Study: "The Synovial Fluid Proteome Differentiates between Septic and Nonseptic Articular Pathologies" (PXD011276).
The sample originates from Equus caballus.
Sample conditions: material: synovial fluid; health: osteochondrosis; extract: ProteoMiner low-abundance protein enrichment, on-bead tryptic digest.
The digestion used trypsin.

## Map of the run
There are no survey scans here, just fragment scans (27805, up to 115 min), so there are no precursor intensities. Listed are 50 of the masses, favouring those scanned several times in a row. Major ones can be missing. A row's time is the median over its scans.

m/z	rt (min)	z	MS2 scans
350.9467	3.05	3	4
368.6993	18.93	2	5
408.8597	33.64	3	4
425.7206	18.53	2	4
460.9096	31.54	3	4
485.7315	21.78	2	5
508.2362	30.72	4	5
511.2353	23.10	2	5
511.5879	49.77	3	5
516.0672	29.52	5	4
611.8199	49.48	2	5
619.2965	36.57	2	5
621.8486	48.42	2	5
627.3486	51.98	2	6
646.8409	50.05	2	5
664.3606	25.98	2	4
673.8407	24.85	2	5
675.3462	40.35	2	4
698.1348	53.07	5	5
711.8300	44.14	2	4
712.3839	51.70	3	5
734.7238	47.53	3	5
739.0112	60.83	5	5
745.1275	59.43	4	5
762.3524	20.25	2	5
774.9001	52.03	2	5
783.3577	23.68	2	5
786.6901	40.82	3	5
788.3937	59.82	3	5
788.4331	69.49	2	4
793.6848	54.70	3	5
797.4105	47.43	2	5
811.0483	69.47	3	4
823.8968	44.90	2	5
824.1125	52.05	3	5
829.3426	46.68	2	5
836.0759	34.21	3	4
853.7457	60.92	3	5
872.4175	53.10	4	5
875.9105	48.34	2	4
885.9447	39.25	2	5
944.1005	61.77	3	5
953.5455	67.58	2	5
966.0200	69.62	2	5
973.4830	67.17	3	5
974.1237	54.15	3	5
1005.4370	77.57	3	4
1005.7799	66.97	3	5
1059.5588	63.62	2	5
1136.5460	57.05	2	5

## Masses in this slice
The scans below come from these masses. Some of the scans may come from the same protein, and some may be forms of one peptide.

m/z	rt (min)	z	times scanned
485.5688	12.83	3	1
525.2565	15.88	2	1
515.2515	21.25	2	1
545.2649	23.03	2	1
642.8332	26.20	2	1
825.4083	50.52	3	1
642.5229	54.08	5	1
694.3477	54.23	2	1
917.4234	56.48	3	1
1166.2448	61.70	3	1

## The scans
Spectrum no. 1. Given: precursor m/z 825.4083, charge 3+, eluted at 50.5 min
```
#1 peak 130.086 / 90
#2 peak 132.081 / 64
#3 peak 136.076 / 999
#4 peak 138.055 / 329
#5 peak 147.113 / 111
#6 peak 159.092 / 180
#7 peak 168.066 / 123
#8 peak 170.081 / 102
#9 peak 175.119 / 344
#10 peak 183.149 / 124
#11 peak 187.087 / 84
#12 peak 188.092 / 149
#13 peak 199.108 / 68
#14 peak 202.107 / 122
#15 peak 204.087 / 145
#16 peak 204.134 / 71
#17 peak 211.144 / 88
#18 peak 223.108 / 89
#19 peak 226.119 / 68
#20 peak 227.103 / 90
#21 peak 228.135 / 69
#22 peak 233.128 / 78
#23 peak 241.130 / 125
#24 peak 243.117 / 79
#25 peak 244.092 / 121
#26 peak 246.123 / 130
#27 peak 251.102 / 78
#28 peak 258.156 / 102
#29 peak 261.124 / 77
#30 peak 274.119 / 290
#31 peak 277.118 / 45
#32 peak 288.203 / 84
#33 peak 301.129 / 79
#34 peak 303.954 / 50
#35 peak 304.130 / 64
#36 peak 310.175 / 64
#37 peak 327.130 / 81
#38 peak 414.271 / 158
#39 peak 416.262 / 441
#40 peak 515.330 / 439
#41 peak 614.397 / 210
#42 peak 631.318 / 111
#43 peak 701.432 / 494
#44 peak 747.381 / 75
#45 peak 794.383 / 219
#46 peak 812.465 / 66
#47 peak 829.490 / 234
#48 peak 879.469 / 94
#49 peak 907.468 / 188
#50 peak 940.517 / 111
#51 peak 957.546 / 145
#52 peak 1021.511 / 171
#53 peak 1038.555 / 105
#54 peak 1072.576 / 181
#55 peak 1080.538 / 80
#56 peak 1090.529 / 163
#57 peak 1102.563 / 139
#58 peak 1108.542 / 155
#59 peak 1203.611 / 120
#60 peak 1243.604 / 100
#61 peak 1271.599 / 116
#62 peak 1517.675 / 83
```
Assignments: 175.119 (y(1)) | 288.203 (y(2)) | 416.262 (y(4)) | 515.330 (y(5)) | 614.397 (y(6)) | 701.432 (y(7)) | 829.490 (y(8)) | 957.546 (y(9)) | 1072.576 (y(10)) | 1203.611 (y(11)) | 258.156 (b(2)) | 631.318 (b(5)) | 794.383 (b(6)) | 907.468 (b(7)) | 1021.511 (b(8)) | 1108.542 (b(9)) | 1271.599 (b(10)) | 1517.675 (b(12)) | 812.465 (y(8)-17) | 940.517 (y(9)-17) | 241.130 (b(2)-17) | 1090.529 (b(9)-18) | 879.469 (a(7)) | 1243.604 (a(10)) | 199.108 (internal PE-28) | 223.108 (internal SY-28) | 227.103 (internal PE) | 228.135 (internal LN) | 244.092 (internal DQ) | 251.102 (internal SY) | 277.118 (internal EF) | 136.076 (imm. Y)
Peptide call: TRPEFYLNSYMDQQSVVGAIR [confident]

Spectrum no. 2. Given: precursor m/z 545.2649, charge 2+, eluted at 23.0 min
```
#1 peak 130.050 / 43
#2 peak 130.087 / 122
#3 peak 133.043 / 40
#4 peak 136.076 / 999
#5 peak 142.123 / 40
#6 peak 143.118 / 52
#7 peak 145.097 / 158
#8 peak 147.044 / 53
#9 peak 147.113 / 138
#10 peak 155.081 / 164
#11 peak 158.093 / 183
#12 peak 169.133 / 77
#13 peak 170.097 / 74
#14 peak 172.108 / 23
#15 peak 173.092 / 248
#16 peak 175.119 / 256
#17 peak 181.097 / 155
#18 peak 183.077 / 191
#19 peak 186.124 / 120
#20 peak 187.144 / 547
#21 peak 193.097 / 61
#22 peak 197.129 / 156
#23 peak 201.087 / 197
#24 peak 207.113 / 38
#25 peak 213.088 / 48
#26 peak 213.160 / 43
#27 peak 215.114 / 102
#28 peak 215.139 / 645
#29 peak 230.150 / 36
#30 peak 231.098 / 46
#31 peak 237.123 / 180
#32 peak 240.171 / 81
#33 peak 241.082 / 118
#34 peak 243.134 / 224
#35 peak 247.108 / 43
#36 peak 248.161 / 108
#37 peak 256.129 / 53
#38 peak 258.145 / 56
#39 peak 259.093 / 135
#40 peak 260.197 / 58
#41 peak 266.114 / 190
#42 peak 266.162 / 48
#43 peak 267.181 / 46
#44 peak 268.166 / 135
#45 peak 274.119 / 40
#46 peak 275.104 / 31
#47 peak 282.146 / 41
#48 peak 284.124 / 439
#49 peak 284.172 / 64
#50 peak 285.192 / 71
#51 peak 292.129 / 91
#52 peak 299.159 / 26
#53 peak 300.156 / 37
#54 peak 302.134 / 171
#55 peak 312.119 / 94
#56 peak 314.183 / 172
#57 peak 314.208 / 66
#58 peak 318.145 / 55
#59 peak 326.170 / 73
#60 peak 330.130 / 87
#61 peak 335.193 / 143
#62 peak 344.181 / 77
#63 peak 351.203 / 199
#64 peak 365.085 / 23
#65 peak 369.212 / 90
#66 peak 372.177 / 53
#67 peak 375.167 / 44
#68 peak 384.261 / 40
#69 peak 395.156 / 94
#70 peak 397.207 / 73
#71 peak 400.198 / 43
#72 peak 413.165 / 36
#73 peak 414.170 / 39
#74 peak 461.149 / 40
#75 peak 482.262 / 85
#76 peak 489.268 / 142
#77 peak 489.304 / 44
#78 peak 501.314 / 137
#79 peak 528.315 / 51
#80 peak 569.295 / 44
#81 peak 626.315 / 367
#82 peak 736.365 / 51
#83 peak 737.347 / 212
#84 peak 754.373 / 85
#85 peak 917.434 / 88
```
Assignments: 147.113 (y(1)) | 248.161 (y(2)) | 335.193 (y(3)) | 482.262 (y(4)) | 569.295 (y(5)) | 626.315 (y(6)) | 754.373 (y(7)) | 917.434 (y(8)) | 173.092 (b(2)) | 130.087 (y(1)-17) | 230.150 (y(2)-18) | 736.365 (y(7)-18) | 737.347 (y(7)-17) | 155.081 (b(2)-18) | 318.145 (b(3)-18) | 145.097 (a(2)) | 274.119 (internal GSF-18) | 292.129 (internal GSF) | 136.076 (imm. Y)
Peptide call: ATYQGSFSTK [confident]

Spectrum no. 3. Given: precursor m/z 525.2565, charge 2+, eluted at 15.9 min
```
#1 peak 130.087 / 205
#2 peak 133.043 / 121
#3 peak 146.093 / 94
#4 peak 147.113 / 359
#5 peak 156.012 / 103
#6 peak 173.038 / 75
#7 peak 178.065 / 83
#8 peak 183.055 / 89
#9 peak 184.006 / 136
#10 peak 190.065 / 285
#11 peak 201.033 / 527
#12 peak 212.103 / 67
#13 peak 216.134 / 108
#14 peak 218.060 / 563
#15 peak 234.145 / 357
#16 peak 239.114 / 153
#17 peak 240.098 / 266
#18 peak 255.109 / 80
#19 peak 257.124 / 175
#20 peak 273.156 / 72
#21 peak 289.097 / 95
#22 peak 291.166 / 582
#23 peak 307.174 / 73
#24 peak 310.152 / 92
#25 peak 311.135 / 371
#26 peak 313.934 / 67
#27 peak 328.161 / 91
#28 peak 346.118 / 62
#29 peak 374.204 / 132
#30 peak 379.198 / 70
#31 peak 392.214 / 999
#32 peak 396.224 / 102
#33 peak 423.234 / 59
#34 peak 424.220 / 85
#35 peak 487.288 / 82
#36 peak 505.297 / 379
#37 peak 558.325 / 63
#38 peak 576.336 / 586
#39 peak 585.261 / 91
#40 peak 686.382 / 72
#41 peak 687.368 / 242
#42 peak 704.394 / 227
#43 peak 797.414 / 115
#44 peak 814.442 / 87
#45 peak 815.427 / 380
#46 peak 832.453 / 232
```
Assignments: 147.113 (y(1)) | 234.145 (y(2)) | 291.166 (y(3)) | 392.214 (y(4)) | 505.297 (y(5)) | 576.336 (y(6)) | 704.394 (y(7)) | 832.453 (y(8)) | 218.060 (b(2)) | 346.118 (b(3)) | 130.087 (y(1)-17) | 216.134 (y(2)-18) | 273.156 (y(3)-18) | 374.204 (y(4)-18) | 487.288 (y(5)-18) | 558.325 (y(6)-18) | 686.382 (y(7)-18) | 687.368 (y(7)-17) | 814.442 (y(8)-18) | 815.427 (y(8)-17) | 190.065 (a(2)) | 257.124 (internal QQ) | 289.097 (internal C[+57.0215]Q) | 328.161 (internal QQA) | 133.043 (imm. C(cam))
Peptide call: GC[+57.0215]QQALTGSK [confident]

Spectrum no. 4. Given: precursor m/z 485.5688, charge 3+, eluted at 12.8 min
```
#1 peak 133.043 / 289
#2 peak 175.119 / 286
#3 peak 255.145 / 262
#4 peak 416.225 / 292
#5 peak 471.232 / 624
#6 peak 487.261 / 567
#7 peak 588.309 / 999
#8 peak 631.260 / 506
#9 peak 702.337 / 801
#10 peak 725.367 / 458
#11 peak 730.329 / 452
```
Assignments: 175.119 (y(1)) | 416.225 (y(4)) | 487.261 (y(5)) | 588.309 (y(6)) | 725.367 (y(7)) | 471.232 (b(4)) | 631.260 (b(5)) | 730.329 (b(6)) | 255.145 (y(2)-17) | 702.337 (a(6)) | 133.043 (imm. C(cam))
Peptide call: RGEQC[+57.0215]VHTASGPR [confident]

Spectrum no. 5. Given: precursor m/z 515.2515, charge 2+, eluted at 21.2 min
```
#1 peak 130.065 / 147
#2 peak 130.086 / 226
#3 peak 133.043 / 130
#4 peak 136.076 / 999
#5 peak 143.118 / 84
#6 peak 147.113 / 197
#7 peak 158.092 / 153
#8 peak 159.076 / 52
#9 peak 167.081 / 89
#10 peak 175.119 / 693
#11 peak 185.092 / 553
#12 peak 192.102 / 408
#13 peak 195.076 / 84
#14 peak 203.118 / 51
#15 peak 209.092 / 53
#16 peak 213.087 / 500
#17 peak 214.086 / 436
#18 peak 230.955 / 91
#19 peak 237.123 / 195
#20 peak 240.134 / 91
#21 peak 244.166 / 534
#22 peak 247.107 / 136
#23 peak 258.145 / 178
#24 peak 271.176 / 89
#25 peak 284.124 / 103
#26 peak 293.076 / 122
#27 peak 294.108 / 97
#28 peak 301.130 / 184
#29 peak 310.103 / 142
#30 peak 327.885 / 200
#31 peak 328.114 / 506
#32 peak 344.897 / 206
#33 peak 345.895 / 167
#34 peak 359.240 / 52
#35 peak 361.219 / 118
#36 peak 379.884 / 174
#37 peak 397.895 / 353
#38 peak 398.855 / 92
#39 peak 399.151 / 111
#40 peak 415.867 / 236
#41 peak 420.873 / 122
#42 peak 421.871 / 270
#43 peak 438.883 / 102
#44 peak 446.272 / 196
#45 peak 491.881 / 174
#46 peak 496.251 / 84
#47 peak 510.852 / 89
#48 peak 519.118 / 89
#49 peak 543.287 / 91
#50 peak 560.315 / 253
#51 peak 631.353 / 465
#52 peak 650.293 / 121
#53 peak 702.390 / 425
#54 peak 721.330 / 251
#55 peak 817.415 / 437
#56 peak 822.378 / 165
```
Assignments: 175.119 (y(1)) | 359.240 (y(3)) | 446.272 (y(4)) | 560.315 (y(5)) | 631.353 (y(6)) | 702.390 (y(7)) | 817.415 (y(8)) | 213.087 (b(2)) | 328.114 (b(3)) | 399.151 (b(4)) | 158.092 (y(1)-17) | 271.176 (y(2)-17) | 543.287 (y(5)-17) | 195.076 (b(2)-18) | 310.103 (b(3)-18) | 185.092 (a(2)) | 284.124 (internal PDA)
Peptide call: DPDAANSAIR [confident]

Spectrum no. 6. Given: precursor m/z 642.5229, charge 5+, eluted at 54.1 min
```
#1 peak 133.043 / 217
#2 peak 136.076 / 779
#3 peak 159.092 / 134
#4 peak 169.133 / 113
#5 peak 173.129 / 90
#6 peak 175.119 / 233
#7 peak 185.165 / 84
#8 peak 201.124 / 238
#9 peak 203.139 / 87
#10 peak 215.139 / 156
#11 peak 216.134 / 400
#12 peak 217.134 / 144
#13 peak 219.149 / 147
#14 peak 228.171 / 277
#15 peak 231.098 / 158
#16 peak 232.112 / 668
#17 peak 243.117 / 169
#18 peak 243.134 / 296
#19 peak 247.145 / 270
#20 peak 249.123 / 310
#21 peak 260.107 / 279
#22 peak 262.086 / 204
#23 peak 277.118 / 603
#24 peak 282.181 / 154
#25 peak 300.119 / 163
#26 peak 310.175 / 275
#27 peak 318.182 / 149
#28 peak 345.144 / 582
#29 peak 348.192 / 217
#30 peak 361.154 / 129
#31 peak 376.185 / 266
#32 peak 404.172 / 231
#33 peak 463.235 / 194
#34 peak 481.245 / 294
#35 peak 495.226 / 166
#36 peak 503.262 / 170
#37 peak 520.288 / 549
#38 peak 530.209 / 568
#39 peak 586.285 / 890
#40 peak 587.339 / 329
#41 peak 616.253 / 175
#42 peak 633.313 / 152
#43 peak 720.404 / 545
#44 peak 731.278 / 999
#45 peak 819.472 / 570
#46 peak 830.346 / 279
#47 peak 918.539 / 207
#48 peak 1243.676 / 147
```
Assignments: 175.119 (y(1)) | 520.288 (y(4)) | 720.404 (y(6)) | 819.472 (y(7)) | 918.539 (y(8)) | 1243.676 (y(11)) | 404.172 (b(3)) | 616.253 (b(5)) | 731.278 (b(6)) | 830.346 (b(7)) | 503.262 (y(4)-17) | 300.119 (b(5)-17^2) | 361.154 (internal VTC[+57.0215]) | 133.043 (imm. C(cam))
Peptide call: SC[+57.0215]RPN[+0.9840]DVTC[+57.0215]VLDPVHTISHTVVSLPTFR [fairly confident]

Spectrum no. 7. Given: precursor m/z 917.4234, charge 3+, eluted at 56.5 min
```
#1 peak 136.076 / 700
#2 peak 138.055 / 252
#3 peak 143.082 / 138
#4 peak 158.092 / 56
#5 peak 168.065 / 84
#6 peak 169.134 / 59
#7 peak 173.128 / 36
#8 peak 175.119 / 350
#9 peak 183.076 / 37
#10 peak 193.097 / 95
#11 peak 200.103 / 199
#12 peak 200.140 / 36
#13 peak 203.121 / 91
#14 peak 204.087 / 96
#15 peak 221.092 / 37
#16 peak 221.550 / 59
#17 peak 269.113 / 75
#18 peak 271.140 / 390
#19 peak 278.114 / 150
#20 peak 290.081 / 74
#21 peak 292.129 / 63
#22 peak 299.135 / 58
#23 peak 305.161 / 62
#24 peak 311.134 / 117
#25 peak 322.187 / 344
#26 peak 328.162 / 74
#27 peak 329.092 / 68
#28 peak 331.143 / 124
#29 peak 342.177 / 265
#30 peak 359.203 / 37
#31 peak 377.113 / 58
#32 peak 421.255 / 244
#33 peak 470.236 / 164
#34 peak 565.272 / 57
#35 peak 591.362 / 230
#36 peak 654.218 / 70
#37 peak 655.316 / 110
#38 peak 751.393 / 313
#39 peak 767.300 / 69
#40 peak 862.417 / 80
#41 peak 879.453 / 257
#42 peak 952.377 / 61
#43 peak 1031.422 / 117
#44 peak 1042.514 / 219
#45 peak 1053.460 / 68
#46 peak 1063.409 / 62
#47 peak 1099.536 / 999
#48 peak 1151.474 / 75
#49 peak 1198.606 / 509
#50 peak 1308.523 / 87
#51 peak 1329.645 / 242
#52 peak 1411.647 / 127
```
Assignments: 175.119 (y(1)) | 322.187 (y(2)) | 421.255 (y(3)) | 591.362 (y(5)) | 751.393 (y(6)) | 879.453 (y(7)) | 1042.514 (y(8)) | 1099.536 (y(9)) | 1198.606 (y(10)) | 1329.645 (y(11)) | 143.082 (b(2)) | 271.140 (b(3)) | 342.177 (b(4)) | 470.236 (b(5)) | 655.316 (b(7)) | 1031.422 (b(10)) | 1308.523 (b(12)) | 158.092 (y(1)-17) | 305.161 (y(2)-17) | 862.417 (y(7)-17) | 193.097 (internal GY-28) | 200.103 (internal AQ) | 221.092 (internal GY) | 278.114 (internal YN) | 290.081 (internal C[+57.0215]E) | 292.129 (internal YQ) | 328.162 (internal QAQ) | 331.143 (internal C[+57.0215]GL) | 377.113 (internal SC[+57.0215]E) | 136.076 (imm. Y)
Peptide call: AAQAQGQSC[+57.0215]EYNLMVGYQC[+57.0215]GLVFR [confident]

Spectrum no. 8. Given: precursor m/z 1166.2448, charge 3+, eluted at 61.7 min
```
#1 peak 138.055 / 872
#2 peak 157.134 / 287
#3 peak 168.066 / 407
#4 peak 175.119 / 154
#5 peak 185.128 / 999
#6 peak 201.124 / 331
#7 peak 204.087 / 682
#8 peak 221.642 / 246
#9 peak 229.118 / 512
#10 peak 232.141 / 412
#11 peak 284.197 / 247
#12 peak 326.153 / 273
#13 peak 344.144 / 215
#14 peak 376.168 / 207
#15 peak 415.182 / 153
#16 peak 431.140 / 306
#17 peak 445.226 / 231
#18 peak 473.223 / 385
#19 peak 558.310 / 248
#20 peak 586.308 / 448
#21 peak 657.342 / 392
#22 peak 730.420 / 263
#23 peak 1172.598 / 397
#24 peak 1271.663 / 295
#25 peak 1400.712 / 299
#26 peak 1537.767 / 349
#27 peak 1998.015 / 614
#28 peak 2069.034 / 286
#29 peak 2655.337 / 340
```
Assignments: 175.119 (y(1)) | 232.141 (y(2)) | 730.420 (y(8)) | 1172.598 (y(12)) | 1271.663 (y(13)) | 1400.712 (y(14)) | 1537.767 (y(15)) | 1998.015 (y(19)) | 2069.034 (y(20)) | 185.128 (b(2)) | 284.197 (b(3)) | 157.134 (a(2)) | 201.124 (internal TV) | 229.118 (internal VE) | 326.153 (internal PPM) | 344.144 (internal VED) | 376.168 (internal PMF) | 415.182 (internal AVED) | 431.140 (internal EDAD) | 473.223 (internal PPMF) | 586.308 (internal PPMFL) | 657.342 (internal PPMFLA)
Peptide call: IAVEDADEPPMFLAPSYIHEVQENAAAGTVVGR [fairly confident]

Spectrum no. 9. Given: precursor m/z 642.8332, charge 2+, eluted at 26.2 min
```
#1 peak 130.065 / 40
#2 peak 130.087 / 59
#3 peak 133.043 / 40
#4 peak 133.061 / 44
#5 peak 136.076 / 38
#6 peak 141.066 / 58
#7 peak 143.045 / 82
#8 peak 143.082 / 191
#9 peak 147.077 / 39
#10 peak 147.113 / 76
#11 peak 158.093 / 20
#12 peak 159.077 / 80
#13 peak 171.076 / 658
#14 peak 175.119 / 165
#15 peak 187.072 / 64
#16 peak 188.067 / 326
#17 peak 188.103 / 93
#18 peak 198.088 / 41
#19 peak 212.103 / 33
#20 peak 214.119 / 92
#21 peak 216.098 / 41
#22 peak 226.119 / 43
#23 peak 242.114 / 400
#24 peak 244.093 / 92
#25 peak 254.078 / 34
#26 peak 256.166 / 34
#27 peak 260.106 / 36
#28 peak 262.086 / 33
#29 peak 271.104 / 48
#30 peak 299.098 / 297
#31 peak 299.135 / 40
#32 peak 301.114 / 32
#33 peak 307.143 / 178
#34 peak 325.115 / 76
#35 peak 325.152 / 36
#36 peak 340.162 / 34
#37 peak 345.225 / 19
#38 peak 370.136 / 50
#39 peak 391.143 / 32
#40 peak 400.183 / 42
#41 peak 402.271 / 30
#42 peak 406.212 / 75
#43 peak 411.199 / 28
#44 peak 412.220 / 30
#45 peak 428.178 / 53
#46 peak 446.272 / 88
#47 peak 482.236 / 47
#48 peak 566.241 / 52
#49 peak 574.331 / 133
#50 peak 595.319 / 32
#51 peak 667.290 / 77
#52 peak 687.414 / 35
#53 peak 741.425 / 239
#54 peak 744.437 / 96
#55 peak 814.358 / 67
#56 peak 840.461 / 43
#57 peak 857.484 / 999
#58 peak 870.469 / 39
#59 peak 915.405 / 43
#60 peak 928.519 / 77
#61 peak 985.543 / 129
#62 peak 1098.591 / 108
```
Assignments: nothing assigned
Peptide call: no reliable match

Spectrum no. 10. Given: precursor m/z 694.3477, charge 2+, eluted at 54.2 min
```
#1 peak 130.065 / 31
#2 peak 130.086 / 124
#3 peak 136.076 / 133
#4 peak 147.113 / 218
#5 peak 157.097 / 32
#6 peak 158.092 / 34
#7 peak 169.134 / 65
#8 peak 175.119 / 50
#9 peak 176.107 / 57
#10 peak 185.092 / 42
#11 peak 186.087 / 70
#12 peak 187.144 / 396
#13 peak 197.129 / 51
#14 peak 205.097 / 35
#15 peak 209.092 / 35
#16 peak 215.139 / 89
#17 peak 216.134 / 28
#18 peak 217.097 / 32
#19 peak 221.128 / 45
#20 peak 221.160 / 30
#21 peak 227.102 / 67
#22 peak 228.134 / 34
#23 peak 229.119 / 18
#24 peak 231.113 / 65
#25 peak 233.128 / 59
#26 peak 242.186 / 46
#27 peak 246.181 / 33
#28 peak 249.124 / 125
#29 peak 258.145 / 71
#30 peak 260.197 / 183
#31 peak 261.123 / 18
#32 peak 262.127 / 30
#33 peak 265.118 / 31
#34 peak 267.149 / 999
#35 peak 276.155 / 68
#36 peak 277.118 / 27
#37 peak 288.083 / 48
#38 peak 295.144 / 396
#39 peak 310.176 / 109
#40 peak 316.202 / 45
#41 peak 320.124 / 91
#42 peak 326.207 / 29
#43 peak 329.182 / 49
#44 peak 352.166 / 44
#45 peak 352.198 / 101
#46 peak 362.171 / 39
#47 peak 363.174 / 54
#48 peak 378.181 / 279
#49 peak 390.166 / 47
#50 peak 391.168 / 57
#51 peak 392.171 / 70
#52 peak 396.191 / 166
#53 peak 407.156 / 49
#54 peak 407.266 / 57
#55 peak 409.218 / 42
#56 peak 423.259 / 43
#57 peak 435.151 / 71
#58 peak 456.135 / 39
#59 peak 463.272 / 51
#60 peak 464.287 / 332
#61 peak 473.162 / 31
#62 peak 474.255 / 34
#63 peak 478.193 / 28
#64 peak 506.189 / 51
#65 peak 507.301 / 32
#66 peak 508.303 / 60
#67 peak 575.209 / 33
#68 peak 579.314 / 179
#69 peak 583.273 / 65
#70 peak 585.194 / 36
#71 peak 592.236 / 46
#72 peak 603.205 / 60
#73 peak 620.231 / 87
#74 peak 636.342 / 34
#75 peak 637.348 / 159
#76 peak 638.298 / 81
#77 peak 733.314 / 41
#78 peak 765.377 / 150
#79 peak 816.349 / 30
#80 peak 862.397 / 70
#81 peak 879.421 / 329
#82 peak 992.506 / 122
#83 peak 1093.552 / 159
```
Assignments: 147.113 (y(1)) | 260.197 (y(2)) | 407.266 (y(3)) | 464.287 (y(4)) | 579.314 (y(5)) | 765.377 (y(7)) | 879.421 (y(8)) | 992.506 (y(9)) | 1093.552 (y(10)) | 295.144 (b(2)) | 396.191 (b(3)) | 130.086 (y(1)-17) | 242.186 (y(2)-18) | 862.397 (y(8)-17) | 378.181 (b(3)-18) | 267.149 (a(2)) | 158.092 (internal NA-28) | 186.087 (internal NA) | 187.144 (internal TI-28) | 197.129 (internal TI-18) | 205.097 (internal GF) | 215.139 (internal TI) | 221.128 (internal FT-28) | 228.134 (internal IN) | 231.113 (internal FT-18) | 249.124 (internal FT) | 288.083 (internal DDG) | 320.124 (internal DGF) | 329.182 (internal TIN) | 435.151 (internal DDGF)
Peptide call: FFTINADDGFIK [confident]

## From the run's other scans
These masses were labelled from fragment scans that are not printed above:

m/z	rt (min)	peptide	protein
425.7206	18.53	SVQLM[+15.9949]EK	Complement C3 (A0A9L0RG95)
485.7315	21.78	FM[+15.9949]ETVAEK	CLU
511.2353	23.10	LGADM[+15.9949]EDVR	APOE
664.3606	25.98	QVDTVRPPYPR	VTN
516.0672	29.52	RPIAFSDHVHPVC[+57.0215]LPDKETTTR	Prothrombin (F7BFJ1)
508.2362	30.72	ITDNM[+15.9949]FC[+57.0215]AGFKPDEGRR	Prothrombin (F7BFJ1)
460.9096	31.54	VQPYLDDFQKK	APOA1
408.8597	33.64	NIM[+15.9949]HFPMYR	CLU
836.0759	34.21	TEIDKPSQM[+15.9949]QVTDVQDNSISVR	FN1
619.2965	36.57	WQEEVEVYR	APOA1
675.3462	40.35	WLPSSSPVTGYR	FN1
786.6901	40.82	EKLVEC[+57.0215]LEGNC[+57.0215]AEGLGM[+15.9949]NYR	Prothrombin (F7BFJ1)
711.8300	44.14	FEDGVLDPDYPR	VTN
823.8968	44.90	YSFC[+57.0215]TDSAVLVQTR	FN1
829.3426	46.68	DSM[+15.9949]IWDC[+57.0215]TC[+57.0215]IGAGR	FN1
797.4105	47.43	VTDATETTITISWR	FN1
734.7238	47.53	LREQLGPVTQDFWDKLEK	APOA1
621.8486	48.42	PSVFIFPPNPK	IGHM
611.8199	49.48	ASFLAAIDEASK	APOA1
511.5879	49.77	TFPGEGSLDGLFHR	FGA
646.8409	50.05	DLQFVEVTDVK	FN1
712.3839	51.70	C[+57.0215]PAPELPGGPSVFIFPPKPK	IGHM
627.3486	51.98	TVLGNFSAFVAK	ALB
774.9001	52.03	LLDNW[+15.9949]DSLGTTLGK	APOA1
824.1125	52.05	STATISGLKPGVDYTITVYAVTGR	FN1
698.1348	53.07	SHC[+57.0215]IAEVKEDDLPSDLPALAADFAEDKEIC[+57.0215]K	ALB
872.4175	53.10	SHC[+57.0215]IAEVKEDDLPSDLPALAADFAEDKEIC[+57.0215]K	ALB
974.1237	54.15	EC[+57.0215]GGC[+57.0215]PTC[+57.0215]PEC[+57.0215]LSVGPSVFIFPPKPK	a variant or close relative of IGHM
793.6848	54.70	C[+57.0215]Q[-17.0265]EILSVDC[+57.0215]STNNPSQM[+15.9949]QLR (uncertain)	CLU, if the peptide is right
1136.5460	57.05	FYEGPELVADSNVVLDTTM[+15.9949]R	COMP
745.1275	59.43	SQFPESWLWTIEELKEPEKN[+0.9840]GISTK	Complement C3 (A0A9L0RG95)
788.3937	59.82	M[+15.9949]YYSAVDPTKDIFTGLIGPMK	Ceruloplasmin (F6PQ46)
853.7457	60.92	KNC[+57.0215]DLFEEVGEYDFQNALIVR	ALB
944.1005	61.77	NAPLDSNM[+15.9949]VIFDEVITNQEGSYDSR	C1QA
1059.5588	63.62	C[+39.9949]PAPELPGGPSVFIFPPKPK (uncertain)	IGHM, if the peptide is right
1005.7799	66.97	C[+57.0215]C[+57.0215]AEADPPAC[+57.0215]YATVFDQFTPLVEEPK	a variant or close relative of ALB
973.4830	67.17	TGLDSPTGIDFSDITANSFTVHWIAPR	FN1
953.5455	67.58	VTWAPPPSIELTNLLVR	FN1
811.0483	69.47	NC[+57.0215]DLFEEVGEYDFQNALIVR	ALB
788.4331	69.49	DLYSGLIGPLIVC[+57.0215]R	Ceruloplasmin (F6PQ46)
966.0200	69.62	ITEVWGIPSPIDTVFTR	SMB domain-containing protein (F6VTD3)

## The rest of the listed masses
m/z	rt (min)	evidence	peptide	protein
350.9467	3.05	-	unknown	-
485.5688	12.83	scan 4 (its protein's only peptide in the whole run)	RGEQC[+57.0215]VHTASGPR	NOTCH2 (rests on one peptide)
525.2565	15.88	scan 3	GC[+57.0215]QQALTGSK	Sushi domain-containing protein (F6YWC0)
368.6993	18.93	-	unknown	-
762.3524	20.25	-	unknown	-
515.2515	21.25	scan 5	DPDAANSAIR	CDH11
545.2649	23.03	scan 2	ATYQGSFSTK	COL6A3
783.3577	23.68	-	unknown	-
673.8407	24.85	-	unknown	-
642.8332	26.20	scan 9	unknown	-
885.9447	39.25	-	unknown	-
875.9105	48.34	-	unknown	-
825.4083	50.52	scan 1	TRPEFYLNSYMDQQSVVGAIR	COL6A3
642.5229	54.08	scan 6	SC[+57.0215]RPN[+0.9840]DVTC[+57.0215]VLDPVHTISHTVVSLPTFR	FBLN1
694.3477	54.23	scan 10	FFTINADDGFIK	CDH11
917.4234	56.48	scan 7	AAQAQGQSC[+57.0215]EYNLMVGYQC[+57.0215]GLVFR	FBLN1
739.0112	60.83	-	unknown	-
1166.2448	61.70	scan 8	IAVEDADEPPMFLAPSYIHEVQENAAAGTVVGR	CDH11
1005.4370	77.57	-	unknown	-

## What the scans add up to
- Scans 1 and 2: 2 peptides of Collagen alpha-3(VI) chain (COL6A3, A0A5F5PTP6). These scans cover residues 1182-1202 and 3164-3173 of its 3273 residues.
- Scans 5, 8 and 10: 3 peptides of Cadherin 11 (CDH11, B8K205). These scans cover residues 372-404, 409-418 and 430-441 of its 796 residues.
- Scans 6 and 7: 2 peptides of Fibulin-1 (FBLN1, A0A3Q2GXX5). These scans cover residues 117-140 and 582-609 of its 705 residues.